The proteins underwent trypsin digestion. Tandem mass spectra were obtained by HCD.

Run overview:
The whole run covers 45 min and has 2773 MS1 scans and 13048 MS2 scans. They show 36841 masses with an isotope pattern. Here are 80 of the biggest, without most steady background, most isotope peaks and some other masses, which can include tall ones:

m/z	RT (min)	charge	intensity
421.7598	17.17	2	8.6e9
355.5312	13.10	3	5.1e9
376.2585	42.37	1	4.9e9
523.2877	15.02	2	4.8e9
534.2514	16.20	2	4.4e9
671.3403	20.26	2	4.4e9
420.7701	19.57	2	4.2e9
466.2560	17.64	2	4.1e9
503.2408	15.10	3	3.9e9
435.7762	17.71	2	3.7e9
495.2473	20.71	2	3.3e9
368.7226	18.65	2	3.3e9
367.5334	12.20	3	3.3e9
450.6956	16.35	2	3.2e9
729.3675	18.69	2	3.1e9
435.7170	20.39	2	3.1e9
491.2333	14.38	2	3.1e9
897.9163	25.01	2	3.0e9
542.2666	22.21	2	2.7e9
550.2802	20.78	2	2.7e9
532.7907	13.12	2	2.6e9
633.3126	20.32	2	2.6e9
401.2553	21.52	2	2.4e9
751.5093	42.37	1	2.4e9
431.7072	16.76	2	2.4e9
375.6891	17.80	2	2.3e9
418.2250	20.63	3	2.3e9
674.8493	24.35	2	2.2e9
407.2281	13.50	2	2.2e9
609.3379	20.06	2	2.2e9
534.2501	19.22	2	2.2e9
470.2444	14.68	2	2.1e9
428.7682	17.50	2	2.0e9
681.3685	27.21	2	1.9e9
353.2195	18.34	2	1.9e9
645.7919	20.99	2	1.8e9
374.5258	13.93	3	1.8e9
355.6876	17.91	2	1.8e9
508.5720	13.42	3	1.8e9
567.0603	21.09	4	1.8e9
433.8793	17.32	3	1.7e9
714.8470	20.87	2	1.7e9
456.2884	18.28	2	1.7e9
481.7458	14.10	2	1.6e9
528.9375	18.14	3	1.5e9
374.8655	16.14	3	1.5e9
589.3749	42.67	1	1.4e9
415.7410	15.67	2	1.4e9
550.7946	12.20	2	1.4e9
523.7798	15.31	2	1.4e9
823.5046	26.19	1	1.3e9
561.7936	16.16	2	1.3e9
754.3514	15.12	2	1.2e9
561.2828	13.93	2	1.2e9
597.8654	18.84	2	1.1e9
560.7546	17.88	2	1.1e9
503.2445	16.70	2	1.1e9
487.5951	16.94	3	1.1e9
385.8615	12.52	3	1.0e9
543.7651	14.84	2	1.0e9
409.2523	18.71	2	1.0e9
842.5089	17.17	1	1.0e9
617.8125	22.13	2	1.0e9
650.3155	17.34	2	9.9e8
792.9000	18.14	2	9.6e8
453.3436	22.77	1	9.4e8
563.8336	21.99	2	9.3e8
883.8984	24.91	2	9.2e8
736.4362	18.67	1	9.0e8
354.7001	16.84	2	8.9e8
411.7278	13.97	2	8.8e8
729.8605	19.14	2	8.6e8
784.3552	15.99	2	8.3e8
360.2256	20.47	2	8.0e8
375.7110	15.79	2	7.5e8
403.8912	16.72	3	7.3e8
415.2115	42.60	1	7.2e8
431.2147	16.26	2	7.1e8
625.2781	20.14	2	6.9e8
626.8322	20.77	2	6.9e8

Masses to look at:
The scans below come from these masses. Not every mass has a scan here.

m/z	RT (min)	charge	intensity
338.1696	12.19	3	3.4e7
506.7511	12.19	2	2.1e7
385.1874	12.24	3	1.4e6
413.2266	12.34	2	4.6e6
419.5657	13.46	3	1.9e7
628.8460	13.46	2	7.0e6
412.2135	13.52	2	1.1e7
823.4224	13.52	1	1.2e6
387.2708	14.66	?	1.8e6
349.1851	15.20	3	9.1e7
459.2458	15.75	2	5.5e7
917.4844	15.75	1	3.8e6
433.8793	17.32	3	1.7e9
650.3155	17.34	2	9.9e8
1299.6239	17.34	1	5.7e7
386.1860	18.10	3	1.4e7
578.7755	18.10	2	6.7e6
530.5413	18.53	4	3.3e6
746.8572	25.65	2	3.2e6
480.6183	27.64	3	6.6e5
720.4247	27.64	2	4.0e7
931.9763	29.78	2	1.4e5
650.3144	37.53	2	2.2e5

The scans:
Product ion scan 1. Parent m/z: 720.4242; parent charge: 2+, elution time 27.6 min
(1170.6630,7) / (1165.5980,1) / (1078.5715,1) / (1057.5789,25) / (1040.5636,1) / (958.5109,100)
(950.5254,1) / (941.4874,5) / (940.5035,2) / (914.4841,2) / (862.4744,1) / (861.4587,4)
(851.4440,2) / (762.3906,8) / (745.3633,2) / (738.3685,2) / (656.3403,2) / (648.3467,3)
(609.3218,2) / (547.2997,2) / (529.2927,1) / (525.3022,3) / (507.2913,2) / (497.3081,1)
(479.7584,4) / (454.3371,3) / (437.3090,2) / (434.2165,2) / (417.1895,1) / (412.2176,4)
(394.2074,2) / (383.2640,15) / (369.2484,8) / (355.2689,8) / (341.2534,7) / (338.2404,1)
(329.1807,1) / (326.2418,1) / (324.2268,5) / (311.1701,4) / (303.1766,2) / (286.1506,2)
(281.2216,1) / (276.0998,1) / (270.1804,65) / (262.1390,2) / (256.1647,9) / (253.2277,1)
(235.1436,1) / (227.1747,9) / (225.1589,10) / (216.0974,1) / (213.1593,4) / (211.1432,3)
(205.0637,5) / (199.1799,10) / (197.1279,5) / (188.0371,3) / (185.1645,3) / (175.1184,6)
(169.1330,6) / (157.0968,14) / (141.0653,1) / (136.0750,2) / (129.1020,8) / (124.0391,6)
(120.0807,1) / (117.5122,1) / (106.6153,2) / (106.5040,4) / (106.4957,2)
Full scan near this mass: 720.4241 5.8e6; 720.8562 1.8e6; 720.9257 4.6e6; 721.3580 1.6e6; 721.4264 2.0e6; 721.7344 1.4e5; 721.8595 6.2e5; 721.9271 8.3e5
Best match: GVLIVPVNTLMQR (very strong, 99%)
Assigned peaks:
mz,ion
958.5109,y8
270.1804,b3
1057.5789,y9
383.2640,b4
157.0968,b2
199.1799,internal LI-CO
227.1747,internal LI
762.3906,y6
355.2689,a4
129.1020,a2
1170.6630,y10
169.1330,internal VP-CO
175.1184,y1
941.4874,y8-NH3
197.1279,internal VP
479.7584,y8 2+
311.1701,internal PVN
412.2176,internal PVNT
861.4587,y7
213.1593,internal VL
185.1645,internal VL-CO
525.3022,internal PVNTL
648.3467,y5
434.2165,y3
745.3633,y6-NH3
547.2997,y4
940.5035,y8-H2O
286.1506,y2-NH3
656.3403,internal PVNTLM
303.1766,y2
417.1895,y3-NH3
216.0974,internal NT
326.2418,internal VLI
529.2927,y9 2+
329.1807,internal NTL
Likely co-fragmented peptide: GM[Oxidation]ASGAVIESFLDK (2+, m/z 720.85): b2 205.0637, y2 262.1390, b3 276.0998, y5 609.3218, y6 738.3685, y7 851.4440, y10 1078.5715

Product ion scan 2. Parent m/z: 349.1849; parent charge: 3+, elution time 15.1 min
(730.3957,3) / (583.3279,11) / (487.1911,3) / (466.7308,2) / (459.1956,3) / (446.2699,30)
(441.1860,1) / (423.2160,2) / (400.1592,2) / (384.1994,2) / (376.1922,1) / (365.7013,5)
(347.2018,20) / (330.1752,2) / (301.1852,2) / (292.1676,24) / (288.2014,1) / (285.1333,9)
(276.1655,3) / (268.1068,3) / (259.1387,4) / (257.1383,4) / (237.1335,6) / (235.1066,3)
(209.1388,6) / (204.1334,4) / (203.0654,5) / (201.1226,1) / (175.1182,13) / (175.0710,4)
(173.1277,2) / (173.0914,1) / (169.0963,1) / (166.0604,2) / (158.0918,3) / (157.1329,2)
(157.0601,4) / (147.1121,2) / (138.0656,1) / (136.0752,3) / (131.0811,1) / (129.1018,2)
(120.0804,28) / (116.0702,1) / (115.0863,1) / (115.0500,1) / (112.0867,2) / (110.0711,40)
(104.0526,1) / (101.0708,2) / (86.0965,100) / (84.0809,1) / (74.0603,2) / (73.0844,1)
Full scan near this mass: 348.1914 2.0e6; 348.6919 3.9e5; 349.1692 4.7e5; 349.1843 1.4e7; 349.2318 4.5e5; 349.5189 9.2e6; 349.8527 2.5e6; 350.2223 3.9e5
Best match: ISDFHVATR (very strong, 99%)
Assigned peaks:
mz,ion
86.0965,imm. L/I
110.0711,imm. H
446.2699,y4
120.0804,imm. F
292.1676,y5 2+
347.2018,y3
175.1182,y1
583.3279,y5
285.1333,internal FH
209.1388,internal HV-CO
237.1335,internal HV
365.7013,y6 2+
203.0654,internal SD
259.1387,y2-NH3
257.1383,internal FH-CO
175.0710,internal SD-CO
487.1911,internal SDFH
158.0918,y1-NH3
276.1655,y2
730.3957,y6
466.7308,y8 2+
173.1277,a2
112.0867,imm. R-NH3
400.1592,internal DFH
330.1752,y3-NH3
384.1994,internal FHV
74.0603,imm. T
423.2160,y7 2+
201.1226,b2
173.0914,internal AT

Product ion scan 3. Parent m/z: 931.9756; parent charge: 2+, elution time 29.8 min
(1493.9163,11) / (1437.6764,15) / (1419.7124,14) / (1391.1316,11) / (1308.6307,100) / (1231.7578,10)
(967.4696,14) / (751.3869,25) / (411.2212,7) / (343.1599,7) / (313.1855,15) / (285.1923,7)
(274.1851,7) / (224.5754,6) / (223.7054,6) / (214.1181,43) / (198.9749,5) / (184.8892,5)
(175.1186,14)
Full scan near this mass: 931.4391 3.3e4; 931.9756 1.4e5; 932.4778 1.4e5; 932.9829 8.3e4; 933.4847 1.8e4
Best match: GGVVIEPMLTDQWYVR (very strong, 99%)
Assigned peaks:
mz,ion
1308.6307,y10
214.1181,b3
751.3869,y5
313.1855,b4
1437.6764,y11
175.1186,y1
274.1851,y2
285.1923,a4

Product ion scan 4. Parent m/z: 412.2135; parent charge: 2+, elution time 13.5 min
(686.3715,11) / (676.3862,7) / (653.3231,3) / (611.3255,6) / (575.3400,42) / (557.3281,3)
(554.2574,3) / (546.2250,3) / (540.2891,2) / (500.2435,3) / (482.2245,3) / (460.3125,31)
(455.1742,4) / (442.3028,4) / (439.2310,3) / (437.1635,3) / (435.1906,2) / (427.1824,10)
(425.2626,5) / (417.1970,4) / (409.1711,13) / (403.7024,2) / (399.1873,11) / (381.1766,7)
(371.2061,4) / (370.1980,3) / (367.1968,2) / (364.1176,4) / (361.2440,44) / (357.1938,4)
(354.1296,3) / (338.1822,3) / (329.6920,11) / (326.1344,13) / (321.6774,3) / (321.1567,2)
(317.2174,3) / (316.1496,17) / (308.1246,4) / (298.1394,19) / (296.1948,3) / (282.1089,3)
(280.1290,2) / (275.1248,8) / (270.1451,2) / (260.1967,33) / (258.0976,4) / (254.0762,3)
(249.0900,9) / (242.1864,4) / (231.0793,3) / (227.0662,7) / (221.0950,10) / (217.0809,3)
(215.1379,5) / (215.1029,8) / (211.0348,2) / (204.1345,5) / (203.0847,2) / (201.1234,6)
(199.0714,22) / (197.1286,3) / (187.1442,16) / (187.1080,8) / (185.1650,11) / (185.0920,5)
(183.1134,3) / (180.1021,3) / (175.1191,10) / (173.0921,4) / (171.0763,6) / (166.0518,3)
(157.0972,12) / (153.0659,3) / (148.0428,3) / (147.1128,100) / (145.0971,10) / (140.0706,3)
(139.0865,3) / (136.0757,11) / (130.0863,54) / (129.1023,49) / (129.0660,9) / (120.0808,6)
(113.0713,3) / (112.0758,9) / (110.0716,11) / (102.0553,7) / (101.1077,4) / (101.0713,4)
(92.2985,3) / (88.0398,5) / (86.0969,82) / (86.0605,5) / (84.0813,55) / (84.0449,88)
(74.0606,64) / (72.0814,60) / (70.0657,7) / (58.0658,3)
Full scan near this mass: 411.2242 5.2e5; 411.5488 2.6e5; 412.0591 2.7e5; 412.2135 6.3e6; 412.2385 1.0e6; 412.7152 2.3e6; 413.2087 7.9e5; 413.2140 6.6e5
Best match: M[Oxidation]TDVTIK (very strong, 99%)
Assigned peaks:
mz,ion
147.1128,y1
86.0969,imm. L/I
74.0606,imm. T
72.0814,imm. V
84.0813,imm. K-NH3
130.0863,y1-NH3
129.1023,y1-H2O
361.2440,y3
575.3400,y5
260.1967,y2
460.3125,y4
199.0714,internal TD-H2O
298.1394,internal TDV-H2O
316.1496,internal TDV
187.1442,internal TI-CO
399.1873,b4-CH4SO
329.6920,y6-H2O 2+
221.0950,a2
249.0900,b2
215.1029,internal DV
187.1080,internal DV-CO
676.3862,y6
201.1234,internal VT
215.1379,internal TI
88.0398,imm. D
185.0920,b2-CH4SO
417.1970,internal TDVT
442.3028,y4-H2O
242.1864,y2-H2O
101.1077,imm. K
364.1176,b3
197.1286,internal TI-H2O
183.1134,internal VT-H2O
217.0809,internal TD
231.0793,b2-H2O
557.3281,y5-H2O
546.2250,b5-H2O
403.7024,precursor-NH3 2+

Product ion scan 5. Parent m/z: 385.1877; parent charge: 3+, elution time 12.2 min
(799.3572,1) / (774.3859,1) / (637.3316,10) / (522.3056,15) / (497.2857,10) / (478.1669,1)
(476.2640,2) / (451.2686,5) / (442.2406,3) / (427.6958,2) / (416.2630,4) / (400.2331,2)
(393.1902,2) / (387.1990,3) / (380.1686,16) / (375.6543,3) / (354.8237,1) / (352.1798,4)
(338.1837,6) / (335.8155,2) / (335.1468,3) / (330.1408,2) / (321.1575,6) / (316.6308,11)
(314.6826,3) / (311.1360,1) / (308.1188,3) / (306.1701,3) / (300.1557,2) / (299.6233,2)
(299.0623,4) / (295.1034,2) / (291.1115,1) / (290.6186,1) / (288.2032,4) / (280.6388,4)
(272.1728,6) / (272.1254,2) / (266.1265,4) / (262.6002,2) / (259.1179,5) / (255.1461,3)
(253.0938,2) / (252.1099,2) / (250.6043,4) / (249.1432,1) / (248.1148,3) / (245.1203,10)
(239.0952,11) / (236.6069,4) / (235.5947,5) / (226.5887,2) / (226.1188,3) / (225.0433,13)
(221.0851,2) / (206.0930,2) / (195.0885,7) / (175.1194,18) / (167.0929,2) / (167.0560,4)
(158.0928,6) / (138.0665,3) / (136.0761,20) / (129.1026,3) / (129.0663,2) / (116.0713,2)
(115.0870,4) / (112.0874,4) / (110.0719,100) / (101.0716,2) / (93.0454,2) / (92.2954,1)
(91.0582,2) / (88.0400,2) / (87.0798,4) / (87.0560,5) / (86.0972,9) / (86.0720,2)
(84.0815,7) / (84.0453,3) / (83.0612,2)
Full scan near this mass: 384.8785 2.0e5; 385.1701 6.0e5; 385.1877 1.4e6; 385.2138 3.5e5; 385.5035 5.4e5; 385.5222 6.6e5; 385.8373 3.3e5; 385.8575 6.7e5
Best match: HGANHDALYR (very strong, 99%)
Assigned peaks:
mz,ion
110.0719,imm. H
136.0761,imm. Y
175.1194,y1
380.1686,b4
522.3056,y4
316.6308,b6 2+
637.3316,y5
86.0972,imm. L/I
195.0885,b2
321.1575,y2-NH3
338.1837,y2
158.0928,y1-NH3
259.1179,b5 2+
87.0560,imm. N
451.2686,y3
250.6043,b5-NH3 2+
112.0874,imm. R-NH3
266.1265,b3
248.1148,b3-H2O
308.1188,b6-NH3 2+
101.0716,internal GA-CO
252.1099,internal NH
129.0663,internal GA
253.0938,internal HD
167.0929,a2
300.1557,internal DAL
88.0400,imm. D
774.3859,y6
799.3572,b8-NH3

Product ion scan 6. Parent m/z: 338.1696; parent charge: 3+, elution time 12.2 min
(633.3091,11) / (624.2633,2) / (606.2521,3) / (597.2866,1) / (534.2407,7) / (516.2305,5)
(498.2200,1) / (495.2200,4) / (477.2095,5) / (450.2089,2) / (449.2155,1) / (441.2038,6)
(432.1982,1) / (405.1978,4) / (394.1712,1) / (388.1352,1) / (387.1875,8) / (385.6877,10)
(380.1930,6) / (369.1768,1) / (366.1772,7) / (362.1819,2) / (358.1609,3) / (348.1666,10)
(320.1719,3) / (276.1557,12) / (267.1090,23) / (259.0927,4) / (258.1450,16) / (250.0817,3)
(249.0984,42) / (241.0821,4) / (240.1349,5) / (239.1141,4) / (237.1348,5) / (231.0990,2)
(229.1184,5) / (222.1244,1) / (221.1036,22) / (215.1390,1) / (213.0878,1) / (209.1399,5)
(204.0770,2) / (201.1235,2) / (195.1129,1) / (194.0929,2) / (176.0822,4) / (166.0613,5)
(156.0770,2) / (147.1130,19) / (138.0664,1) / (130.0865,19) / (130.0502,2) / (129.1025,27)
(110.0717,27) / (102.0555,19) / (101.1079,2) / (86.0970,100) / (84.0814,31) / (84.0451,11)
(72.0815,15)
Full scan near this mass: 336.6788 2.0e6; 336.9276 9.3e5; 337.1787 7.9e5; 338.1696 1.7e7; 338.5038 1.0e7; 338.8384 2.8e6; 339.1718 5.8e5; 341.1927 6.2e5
Best match: LEHVEEEK (very strong, 99%)
Assigned peaks:
mz,ion
86.0970,imm. L/I
249.0984,internal EH-H2O
84.0814,imm. K-NH3
129.1025,y1-H2O
110.0717,imm. H
267.1090,internal EH
147.1130,y1
102.0555,imm. E
130.0865,y1-NH3
258.1450,y2-H2O
72.0815,imm. V
276.1557,y2
84.0451,imm. E-H2O
633.3091,y5
348.1666,internal EHV-H2O
385.6877,y6 2+
387.1875,y3-H2O
366.1772,internal EHV
534.2407,y4
441.2038,y7-H2O 2+
380.1930,b3
229.1184,internal VE
240.1349,b4 2+
237.1348,internal HV
516.2305,y4-H2O
209.1399,internal HV-CO
495.2200,internal EHVE
405.1978,y3
239.1141,internal EH-CO
259.0927,internal EE
241.0821,internal EE-H2O
358.1609,internal VEE
201.1235,internal VE-CO
362.1819,b3-H2O
101.1079,imm. K
231.0990,internal EE-CO
450.2089,y7 2+
369.1768,b6 2+
388.1352,internal EEE
215.1390,a2

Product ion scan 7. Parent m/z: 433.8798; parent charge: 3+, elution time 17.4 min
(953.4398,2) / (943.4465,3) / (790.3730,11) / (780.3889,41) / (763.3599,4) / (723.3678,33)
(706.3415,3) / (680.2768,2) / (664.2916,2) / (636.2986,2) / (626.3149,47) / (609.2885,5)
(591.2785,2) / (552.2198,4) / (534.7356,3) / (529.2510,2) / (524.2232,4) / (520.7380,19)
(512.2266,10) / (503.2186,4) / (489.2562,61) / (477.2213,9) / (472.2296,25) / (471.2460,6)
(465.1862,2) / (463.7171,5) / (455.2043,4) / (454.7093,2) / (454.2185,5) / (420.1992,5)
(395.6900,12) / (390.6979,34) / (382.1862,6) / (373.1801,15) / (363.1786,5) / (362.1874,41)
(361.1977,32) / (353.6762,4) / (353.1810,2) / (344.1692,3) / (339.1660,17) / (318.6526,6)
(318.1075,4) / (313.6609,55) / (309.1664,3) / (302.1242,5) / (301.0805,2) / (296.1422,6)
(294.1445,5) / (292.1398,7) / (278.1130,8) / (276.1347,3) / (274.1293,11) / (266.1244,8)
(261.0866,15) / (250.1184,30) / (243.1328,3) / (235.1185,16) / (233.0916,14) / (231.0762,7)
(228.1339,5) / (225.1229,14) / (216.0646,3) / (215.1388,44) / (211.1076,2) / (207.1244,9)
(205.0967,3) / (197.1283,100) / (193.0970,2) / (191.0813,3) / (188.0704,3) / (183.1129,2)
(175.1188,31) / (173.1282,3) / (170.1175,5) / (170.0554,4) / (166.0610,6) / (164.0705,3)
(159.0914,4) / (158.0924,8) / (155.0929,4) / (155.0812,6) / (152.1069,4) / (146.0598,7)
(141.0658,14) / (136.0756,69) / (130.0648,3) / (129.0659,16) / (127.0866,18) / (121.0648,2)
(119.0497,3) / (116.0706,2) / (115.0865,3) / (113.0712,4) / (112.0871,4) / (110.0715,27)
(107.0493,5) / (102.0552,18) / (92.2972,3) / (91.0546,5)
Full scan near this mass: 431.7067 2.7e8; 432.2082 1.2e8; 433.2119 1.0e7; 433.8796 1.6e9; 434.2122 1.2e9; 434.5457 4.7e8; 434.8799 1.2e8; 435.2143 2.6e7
Best match: ELNYGPHQWR (very strong, 99%)
Assigned peaks:
mz,ion
136.0756,imm. Y
489.2562,y3
313.6609,y4 2+
626.3149,y4
215.1388,a2
780.3889,y6
362.1874,y5 2+
390.6979,y6 2+
723.3678,y5
361.1977,y2
175.1188,y1
250.1184,internal NY-CO
110.0715,imm. H
472.2296,y7 2+
520.7380,y8-NH3 2+
127.0866,internal GP-CO
102.0552,a1
339.1660,b3-H2O
235.1185,internal PH
225.1229,b2-H2O
207.1244,internal PH-CO
266.1244,internal HQ
158.0924,y1-NH3
278.1130,internal NY
292.1398,internal GPH
155.0812,internal GP
471.2460,y3-H2O
382.1862,y6-NH3 2+
463.7171,y7-NH3 2+
228.1339,internal LN
609.2885,y4-NH3
363.1786,internal PHQ
420.1992,internal GPHQ
353.6762,y5-NH3 2+
763.3599,y6-NH3
112.0871,imm. R-NH3
159.0914,imm. W
455.2043,internal YGPH
344.1692,y2-NH3
706.3415,y5-NH3
243.1328,b2
943.4465,y7
529.2510,y8 2+

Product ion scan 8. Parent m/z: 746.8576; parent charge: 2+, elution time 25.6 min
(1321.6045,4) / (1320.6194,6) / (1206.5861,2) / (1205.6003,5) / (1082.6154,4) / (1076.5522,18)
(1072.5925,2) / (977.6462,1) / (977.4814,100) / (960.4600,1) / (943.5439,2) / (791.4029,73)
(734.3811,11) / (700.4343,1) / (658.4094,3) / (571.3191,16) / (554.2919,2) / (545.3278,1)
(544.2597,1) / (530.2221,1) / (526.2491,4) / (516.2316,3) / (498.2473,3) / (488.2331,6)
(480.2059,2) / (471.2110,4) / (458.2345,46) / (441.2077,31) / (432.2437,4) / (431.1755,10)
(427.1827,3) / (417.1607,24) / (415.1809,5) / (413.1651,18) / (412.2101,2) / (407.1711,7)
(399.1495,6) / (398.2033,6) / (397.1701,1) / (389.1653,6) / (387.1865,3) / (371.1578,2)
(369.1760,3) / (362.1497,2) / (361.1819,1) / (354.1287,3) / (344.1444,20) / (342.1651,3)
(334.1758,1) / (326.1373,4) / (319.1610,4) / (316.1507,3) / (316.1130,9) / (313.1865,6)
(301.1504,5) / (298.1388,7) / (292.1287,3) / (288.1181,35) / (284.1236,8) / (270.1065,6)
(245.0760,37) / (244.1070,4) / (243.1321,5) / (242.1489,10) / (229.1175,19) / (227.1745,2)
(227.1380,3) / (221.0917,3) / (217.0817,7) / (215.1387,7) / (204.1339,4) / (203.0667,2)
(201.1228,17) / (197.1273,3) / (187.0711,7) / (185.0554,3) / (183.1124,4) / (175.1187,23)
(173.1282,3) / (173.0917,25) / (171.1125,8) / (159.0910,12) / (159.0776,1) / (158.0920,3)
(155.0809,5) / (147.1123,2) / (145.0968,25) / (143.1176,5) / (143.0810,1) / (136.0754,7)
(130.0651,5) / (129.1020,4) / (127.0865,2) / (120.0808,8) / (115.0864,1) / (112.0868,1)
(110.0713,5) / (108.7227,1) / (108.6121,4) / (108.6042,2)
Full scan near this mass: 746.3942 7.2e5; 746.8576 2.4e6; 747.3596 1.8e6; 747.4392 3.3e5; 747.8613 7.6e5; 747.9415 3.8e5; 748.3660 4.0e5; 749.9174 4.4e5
Best match: TADEVWGYLPGER (very strong, 99%)
Assigned peaks:
mz,ion
977.4814,y8
791.4029,y7
458.2345,y4
245.0760,internal DE
288.1181,b3
441.2077,y4-NH3
173.0917,b2
145.0968,a2
417.1607,b4
175.1187,y1
344.1444,internal DEV
229.1175,internal EV
1076.5522,y9
201.1228,internal EV-CO
571.3191,y5
159.0910,imm. W
734.3811,y6
316.1130,internal ADE
284.1236,internal PGE
407.1711,internal WGY
136.0754,imm. Y
217.0817,internal DE-CO
187.0711,internal AD
389.1653,a4
399.1495,b4-H2O
488.2331,a5
1320.6194,y11
270.1065,b3-H2O
415.1809,internal ADEV
1205.6003,y10
155.0809,b2-H2O
244.1070,internal WG
516.2316,b5
158.0920,y1-NH3
221.0917,internal GY
554.2919,y5-NH3
334.1758,internal GYL
960.4600,y8-NH3
361.1819,y3
112.0868,imm. R-NH3
159.0776,internal AD-CO
530.2221,internal DEVW

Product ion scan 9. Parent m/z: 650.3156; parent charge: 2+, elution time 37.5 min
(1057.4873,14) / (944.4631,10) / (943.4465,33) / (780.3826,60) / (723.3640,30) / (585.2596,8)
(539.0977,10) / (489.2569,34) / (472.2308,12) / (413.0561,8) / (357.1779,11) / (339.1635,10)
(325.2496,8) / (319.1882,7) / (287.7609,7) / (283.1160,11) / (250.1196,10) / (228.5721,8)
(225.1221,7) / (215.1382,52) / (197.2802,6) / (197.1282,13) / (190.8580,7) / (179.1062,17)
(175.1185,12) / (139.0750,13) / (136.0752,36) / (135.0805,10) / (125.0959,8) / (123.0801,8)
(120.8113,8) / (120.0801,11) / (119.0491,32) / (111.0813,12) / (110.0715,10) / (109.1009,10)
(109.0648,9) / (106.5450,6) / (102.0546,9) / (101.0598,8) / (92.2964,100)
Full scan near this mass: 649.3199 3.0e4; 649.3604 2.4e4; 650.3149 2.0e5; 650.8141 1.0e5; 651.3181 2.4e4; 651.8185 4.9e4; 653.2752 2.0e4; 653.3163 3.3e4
Same neutral mass as scan 7, in a different charge state, but 20 min later. Shared peaks include scan 7's y1, y3, y5, y6, y7 and y7 2+.
Best match: ELNYGPHQWR (very strong, 99%)
Assigned peaks:
mz,ion
780.3826,y6
215.1382,a2
136.0752,imm. Y
489.2569,y3
943.4465,y7
723.3640,y5
1057.4873,y8
472.2308,y7 2+
175.1185,y1
357.1779,b3
110.0715,imm. H
339.1635,b3-H2O
102.0546,a1
225.1221,b2-H2O

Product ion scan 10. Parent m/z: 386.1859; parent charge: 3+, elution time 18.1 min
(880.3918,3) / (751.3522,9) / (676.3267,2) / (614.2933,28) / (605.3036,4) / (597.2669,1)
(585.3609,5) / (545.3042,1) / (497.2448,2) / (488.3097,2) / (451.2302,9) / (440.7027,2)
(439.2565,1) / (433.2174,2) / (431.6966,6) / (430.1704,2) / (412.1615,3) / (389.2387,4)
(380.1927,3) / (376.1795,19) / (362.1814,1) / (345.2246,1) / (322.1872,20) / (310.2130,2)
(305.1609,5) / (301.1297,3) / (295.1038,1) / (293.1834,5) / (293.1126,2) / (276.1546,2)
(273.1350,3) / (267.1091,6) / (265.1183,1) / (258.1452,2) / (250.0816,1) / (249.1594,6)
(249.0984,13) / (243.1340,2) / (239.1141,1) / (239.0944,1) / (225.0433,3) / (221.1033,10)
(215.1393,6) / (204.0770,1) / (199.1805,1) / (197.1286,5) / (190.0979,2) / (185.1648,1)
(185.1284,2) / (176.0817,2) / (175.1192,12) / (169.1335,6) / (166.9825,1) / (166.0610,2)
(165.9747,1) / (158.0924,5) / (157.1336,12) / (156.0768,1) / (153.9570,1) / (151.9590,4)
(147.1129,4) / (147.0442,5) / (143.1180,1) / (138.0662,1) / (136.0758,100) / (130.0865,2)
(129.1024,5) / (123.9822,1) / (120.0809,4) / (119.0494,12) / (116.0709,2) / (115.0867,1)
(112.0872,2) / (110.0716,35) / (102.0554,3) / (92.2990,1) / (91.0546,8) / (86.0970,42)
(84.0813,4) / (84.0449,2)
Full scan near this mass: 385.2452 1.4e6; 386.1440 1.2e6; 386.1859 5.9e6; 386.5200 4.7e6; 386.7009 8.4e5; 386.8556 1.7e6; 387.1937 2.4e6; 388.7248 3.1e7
Best match: YLEHYEFR (very strong, 99%)
Assigned peaks:
mz,ion
136.0758,imm. Y
86.0970,imm. L/I
110.0716,imm. H
614.2933,y4
322.1872,y2
376.1795,y5 2+
249.0984,internal EH-H2O
175.1192,y1
451.2302,y3
751.3522,y5
215.1393,internal LE-CO
249.1594,a2
267.1091,internal EH
431.6966,y6-H2O 2+
305.1609,y2-NH3
158.0924,y1-NH3
120.0809,imm. F
412.1615,internal EHY-H2O
273.1350,internal HY-CO
301.1297,internal HY
102.0554,imm. E
380.1927,internal LEH
880.3918,y6
243.1340,internal LE
112.0872,imm. R-NH3
293.1126,internal YE
433.2174,y3-H2O
84.0449,imm. E-H2O
430.1704,internal EHY
440.7027,y6 2+
497.2448,y7 2+
362.1814,internal LEH-H2O
239.1141,internal EH-CO
597.2669,y4-NH3
265.1183,internal YE-CO

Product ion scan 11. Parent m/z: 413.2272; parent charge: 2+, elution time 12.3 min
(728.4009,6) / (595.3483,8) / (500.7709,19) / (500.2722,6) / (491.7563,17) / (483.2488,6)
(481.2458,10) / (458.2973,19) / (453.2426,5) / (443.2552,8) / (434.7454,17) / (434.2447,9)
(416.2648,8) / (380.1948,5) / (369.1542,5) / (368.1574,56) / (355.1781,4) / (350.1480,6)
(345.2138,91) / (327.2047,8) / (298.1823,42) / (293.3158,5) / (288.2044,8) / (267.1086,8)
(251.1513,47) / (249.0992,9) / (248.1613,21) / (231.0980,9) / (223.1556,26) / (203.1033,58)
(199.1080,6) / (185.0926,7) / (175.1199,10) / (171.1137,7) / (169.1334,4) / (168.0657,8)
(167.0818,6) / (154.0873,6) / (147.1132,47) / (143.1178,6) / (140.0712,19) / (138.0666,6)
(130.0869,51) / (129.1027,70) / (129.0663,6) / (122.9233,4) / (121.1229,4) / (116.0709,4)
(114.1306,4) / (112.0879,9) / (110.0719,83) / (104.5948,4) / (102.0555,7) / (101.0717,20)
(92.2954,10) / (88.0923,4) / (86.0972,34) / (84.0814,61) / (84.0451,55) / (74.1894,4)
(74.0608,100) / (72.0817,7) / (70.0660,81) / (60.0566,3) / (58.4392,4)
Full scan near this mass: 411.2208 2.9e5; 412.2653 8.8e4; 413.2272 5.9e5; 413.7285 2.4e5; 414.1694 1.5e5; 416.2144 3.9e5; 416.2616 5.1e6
Best match: TEHLPTK (very strong, 99%)
Assigned peaks:
mz,ion
74.0608,a1
345.2138,y3
110.0719,imm. H
70.0660,imm. P
129.1027,y1-H2O
84.0814,imm. K-NH3
203.1033,a2
368.1574,b3
84.0451,imm. E-H2O
130.0869,y1-NH3
251.1513,internal HL
147.1132,y1
298.1823,y5 2+
86.0972,imm. L/I
223.1556,internal HL-CO
248.1613,y2
458.2973,y4
481.2458,b4
249.0992,internal EH-H2O
231.0980,b2
327.2047,y3-H2O
267.1086,internal EH
171.1137,internal PT-CO
102.0555,imm. E
199.1080,internal PT
350.1480,b3-H2O
380.1948,internal EHL

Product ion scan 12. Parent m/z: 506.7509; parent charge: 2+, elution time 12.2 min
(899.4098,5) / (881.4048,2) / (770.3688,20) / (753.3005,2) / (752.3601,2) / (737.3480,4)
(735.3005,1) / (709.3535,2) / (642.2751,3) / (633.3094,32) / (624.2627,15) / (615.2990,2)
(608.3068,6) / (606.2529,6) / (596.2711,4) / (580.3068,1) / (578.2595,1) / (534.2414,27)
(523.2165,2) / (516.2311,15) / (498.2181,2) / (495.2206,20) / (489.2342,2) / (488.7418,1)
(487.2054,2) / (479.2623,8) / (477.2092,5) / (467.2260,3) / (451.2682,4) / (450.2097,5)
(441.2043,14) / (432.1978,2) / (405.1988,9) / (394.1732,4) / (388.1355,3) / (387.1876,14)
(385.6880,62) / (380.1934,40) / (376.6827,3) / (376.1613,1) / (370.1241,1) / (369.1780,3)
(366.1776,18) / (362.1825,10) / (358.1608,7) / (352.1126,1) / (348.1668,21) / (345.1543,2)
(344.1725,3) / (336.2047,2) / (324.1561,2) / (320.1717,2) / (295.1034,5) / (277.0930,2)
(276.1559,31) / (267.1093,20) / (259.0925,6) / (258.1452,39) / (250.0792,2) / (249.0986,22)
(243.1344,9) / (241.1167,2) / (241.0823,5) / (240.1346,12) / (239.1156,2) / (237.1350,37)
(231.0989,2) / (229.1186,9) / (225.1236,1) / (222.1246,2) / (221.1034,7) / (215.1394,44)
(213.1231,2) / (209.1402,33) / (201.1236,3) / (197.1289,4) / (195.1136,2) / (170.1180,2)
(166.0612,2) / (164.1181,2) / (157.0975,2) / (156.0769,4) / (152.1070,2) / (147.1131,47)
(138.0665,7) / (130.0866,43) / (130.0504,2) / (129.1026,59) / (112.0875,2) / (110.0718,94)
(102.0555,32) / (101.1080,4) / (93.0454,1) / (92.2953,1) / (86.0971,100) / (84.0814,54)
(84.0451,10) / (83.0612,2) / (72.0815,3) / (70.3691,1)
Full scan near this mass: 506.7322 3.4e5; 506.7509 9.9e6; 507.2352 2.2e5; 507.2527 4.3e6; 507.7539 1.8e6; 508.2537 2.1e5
The same neutral mass as scan 6, at another charge and at about the same time. Shared peaks include that scan's b6 2+, y1, y2, y3, y4, y5, y6 2+ and y7 2+.
Best match: LEHVEEEK (very strong, 99%)
Assigned peaks:
mz,ion
86.0971,imm. L/I
110.0718,imm. H
385.6880,y6 2+
129.1026,y1-H2O
84.0814,imm. K-NH3
147.1131,y1
215.1394,a2
130.0866,y1-NH3
380.1934,b3
258.1452,y2-H2O
237.1350,internal HV
209.1402,internal HV-CO
633.3094,y5
102.0555,imm. E
276.1559,y2
534.2414,y4
249.0986,internal EH-H2O
348.1668,internal EHV-H2O
495.2206,internal EHVE
770.3688,y6
267.1093,internal EH
366.1776,internal EHV
516.2311,y4-H2O
441.2043,y7-H2O 2+
387.1876,y3-H2O
240.1346,b4 2+
362.1825,b3-H2O
84.0451,imm. E-H2O
229.1186,internal VE
405.1988,y3
243.1344,b2
479.2623,b4
358.1608,internal VEE
608.3068,b5
259.0925,internal EE
899.4098,y7
450.2097,y7 2+
241.0823,internal EE-H2O
737.3480,b6
101.1080,imm. K
451.2682,a4
72.0815,imm. V
201.1236,internal VE-CO
369.1780,b6 2+
376.6827,y6-H2O 2+
388.1355,internal EEE
881.4048,y7-H2O
752.3601,y6-H2O
487.2054,internal VEEE
615.2990,y5-H2O
231.0989,internal EE-CO
709.3535,a6
239.1156,internal EH-CO
370.1241,internal EEE-H2O
580.3068,a5
225.1236,b2-H2O

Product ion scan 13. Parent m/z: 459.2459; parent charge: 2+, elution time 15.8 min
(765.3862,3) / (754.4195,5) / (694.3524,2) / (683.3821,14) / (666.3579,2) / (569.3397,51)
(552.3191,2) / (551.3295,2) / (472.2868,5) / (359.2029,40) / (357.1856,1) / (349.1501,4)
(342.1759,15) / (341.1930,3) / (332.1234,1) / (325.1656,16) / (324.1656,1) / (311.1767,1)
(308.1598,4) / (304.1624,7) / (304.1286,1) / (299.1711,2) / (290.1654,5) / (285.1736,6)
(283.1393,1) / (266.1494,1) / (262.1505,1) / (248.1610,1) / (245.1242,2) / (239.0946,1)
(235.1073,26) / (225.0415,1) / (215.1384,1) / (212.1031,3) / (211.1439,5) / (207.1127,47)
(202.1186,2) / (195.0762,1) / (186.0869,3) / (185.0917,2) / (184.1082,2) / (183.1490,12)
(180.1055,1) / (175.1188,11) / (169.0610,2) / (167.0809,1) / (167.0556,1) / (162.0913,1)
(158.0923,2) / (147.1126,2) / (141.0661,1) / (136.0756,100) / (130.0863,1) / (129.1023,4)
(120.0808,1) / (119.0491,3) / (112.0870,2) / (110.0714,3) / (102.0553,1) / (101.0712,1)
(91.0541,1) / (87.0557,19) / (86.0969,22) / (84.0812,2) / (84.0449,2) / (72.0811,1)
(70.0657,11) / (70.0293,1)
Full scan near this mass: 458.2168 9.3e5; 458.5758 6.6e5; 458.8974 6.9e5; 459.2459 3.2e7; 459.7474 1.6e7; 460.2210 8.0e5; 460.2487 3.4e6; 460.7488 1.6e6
Best match: YANPIPSR (very strong, 99%)
Assigned peaks:
mz,ion
136.0756,imm. Y
569.3397,y5
207.1127,a2
359.2029,y3
235.1073,b2
86.0969,imm. L/I
87.0557,imm. N
342.1759,y3-NH3
683.3821,y6
183.1490,internal PI-CO
175.1188,y1
70.0657,imm. P
285.1736,y5 2+
472.2868,y4
754.4195,y7
211.1439,internal PI
349.1501,b3
186.0869,internal AN
341.1930,y3-H2O
212.1031,internal NP
666.3579,y6-NH3
185.0917,internal PS
245.1242,y2-NH3
112.0870,imm. R-NH3
158.0923,y1-NH3
551.3295,y5-H2O
184.1082,internal NP-CO
262.1505,y2
332.1234,b3-NH3
167.0809,internal PS-H2O
283.1393,internal ANP

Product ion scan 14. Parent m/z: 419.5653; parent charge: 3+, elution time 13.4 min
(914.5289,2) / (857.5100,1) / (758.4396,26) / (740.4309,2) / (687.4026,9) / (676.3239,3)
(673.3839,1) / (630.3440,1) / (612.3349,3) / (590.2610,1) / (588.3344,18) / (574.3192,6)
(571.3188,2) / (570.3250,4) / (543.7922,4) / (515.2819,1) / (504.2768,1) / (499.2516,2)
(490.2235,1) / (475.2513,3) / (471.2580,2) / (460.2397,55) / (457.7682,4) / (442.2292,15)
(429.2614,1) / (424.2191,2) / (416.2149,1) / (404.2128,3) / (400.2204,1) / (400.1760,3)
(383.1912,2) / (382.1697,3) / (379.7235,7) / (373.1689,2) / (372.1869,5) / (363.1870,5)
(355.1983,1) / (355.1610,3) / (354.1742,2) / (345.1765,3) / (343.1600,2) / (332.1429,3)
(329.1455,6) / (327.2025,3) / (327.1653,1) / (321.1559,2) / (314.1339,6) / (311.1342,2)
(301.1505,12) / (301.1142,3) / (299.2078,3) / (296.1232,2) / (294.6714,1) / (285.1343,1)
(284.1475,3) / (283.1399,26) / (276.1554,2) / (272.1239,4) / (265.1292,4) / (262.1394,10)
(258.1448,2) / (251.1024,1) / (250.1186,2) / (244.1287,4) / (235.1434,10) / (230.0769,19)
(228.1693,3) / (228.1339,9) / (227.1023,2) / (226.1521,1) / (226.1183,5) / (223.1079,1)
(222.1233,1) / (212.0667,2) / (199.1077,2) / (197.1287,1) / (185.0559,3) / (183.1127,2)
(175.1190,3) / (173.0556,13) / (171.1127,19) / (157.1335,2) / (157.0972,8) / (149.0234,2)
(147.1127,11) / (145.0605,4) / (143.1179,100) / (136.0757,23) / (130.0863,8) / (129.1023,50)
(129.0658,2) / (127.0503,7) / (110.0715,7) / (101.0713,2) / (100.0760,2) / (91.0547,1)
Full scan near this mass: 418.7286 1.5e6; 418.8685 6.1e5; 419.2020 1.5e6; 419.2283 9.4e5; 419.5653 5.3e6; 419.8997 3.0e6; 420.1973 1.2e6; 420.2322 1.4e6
Best match: AVGDGVAVKPTDK (very strong, 99%)
Assigned peaks:
mz,ion
143.1179,a2
460.2397,y4
129.1023,y1-H2O
758.4396,y7
171.1127,b2
230.0769,internal GDG
588.3344,y5
442.2292,y4-H2O
173.0556,internal GD
147.1127,y1
262.1394,y2
687.4026,y6
228.1339,b3
130.0863,y1-NH3
157.0972,internal VG
379.7235,y7 2+
329.1455,internal VGDG
314.1339,internal PTD
363.1870,y3
570.3250,y5-H2O
543.7922,y11 2+
145.0605,internal GD-CO
244.1287,y2-H2O
457.7682,y9 2+
272.1239,internal VGD
327.2025,internal KPT
299.2078,internal AVK
228.1693,internal VK
345.1765,y3-H2O
382.1697,b5-H2O
199.1077,internal PT
343.1600,b4
740.4309,y7-H2O
471.2580,a6
296.1232,internal PTD-H2O
914.5289,y9
499.2516,b6
429.2614,y8 2+
515.2819,y10 2+
294.6714,y5 2+
857.5100,y8

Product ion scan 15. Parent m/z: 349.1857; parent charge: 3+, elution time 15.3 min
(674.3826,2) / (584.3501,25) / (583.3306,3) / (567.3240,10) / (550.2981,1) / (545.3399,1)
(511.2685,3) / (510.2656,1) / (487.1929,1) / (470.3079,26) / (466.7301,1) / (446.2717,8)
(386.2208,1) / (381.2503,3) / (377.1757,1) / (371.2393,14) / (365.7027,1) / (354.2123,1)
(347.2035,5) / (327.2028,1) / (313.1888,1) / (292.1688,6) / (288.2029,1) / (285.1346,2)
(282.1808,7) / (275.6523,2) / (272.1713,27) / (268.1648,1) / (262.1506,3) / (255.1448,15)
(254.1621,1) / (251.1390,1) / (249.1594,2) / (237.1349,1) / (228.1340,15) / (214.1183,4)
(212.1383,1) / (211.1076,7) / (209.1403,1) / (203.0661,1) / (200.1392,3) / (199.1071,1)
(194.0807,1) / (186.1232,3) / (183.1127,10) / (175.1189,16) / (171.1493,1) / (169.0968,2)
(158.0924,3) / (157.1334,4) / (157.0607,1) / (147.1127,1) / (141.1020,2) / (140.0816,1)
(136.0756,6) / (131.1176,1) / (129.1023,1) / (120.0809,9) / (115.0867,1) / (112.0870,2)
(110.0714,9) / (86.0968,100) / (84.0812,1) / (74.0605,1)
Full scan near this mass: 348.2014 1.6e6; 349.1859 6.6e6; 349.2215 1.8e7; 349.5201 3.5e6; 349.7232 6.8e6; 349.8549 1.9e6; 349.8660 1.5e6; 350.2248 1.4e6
Same precursor as scan 2 and at about the same time. The peaks in common include that scan's y1, y3, y4, y5, y5 2+, y6 2+ and y8 2+.
Best match: ISDFHVATR (very strong, 99%)
Assigned peaks:
mz,ion
86.0968,imm. L/I
175.1189,y1
183.1127,b2-H2O
110.0714,imm. H
120.0809,imm. F
446.2717,y4
292.1688,y5 2+
347.2035,y3
583.3306,y5
158.0924,y1-NH3
112.0870,imm. R-NH3
285.1346,internal FH
237.1349,internal HV
365.7027,y6 2+
74.0605,imm. T
203.0661,internal SD
209.1403,internal HV-CO
466.7301,y8 2+
487.1929,internal SDFH

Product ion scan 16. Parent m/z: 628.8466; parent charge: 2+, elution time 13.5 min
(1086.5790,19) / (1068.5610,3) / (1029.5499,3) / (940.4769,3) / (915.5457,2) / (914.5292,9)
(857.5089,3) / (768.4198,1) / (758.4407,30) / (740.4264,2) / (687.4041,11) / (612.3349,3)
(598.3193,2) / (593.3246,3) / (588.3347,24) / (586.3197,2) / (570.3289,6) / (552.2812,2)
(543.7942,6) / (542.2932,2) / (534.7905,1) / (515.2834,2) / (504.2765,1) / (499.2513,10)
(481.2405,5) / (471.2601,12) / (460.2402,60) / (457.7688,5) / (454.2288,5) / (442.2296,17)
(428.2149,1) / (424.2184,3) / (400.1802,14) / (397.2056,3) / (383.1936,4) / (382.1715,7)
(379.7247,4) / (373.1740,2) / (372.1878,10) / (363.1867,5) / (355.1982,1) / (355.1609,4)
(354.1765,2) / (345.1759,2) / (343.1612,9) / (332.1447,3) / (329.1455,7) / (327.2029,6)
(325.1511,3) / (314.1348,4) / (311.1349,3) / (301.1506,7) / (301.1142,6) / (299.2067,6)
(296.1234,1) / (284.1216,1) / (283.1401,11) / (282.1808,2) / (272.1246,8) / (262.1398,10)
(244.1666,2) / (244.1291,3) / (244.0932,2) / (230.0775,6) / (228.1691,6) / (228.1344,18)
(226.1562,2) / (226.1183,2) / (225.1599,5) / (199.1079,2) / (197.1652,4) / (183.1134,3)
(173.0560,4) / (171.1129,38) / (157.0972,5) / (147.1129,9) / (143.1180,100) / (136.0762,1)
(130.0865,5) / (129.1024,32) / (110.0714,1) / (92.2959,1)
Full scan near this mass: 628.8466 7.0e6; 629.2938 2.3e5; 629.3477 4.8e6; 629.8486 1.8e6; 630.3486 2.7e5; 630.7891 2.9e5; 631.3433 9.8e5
The same neutral mass as scan 14, at another charge and at about the same time. Recurring here: that scan's y6, y7, y7 2+, y8, y9, y9 2+, y10 2+ and y11 2+.
Best match: AVGDGVAVKPTDK (very strong, 99%)
Assigned peaks:
mz,ion
143.1180,a2
460.2402,y4
171.1129,b2
129.1024,y1-H2O
758.4407,y7
588.3347,y5
1086.5790,y11
228.1344,b3
442.2296,y4-H2O
400.1802,b5
687.4041,y6
262.1398,y2
372.1878,a5
499.2513,b6
343.1612,b4
914.5292,y9
147.1129,y1
272.1246,internal VGD
382.1715,b5-H2O
329.1455,internal VGDG
327.2029,internal KPT
230.0775,internal GDG
543.7942,y11 2+
570.3289,y5-H2O
299.2067,internal AVK
228.1691,internal VK
481.2405,b6-H2O
157.0972,internal VG
130.0865,y1-NH3
457.7688,y9 2+
363.1867,y3
173.0560,internal GD
314.1348,internal PTD
379.7247,y7 2+
857.5089,y8
593.3246,y12 2+
325.1511,b4-H2O
1068.5610,y11-H2O
1029.5499,y10
244.1291,y2-H2O
515.2834,y10 2+
226.1562,internal KP
552.2812,b7-H2O
199.1079,internal PT
345.1759,y3-H2O
740.4264,y7-H2O
534.7905,y11-H2O 2+
296.1234,internal PTD-H2O

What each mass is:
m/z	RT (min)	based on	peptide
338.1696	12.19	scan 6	LEHVEEEK
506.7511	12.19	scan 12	LEHVEEEK
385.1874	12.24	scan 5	HGANHDALYR
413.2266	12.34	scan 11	TEHLPTK
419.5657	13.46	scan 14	AVGDGVAVKPTDK
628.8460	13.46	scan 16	AVGDGVAVKPTDK
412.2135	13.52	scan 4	M[Oxidation]TDVTIK
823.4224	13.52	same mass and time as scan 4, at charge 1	M[Oxidation]TDVTIK
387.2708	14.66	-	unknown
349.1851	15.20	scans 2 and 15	ISDFHVATR
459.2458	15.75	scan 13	YANPIPSR
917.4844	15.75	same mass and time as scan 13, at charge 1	YANPIPSR
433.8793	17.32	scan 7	ELNYGPHQWR
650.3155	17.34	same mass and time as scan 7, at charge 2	ELNYGPHQWR
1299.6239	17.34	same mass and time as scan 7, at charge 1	ELNYGPHQWR
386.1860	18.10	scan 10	YLEHYEFR
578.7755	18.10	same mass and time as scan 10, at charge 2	YLEHYEFR
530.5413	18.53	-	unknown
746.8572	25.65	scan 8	TADEVWGYLPGER
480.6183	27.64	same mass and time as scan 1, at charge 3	GVLIVPVNTLMQR
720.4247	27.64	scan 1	GVLIVPVNTLMQR
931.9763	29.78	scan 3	GGVVIEPMLTDQWYVR
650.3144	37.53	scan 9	ELNYGPHQWR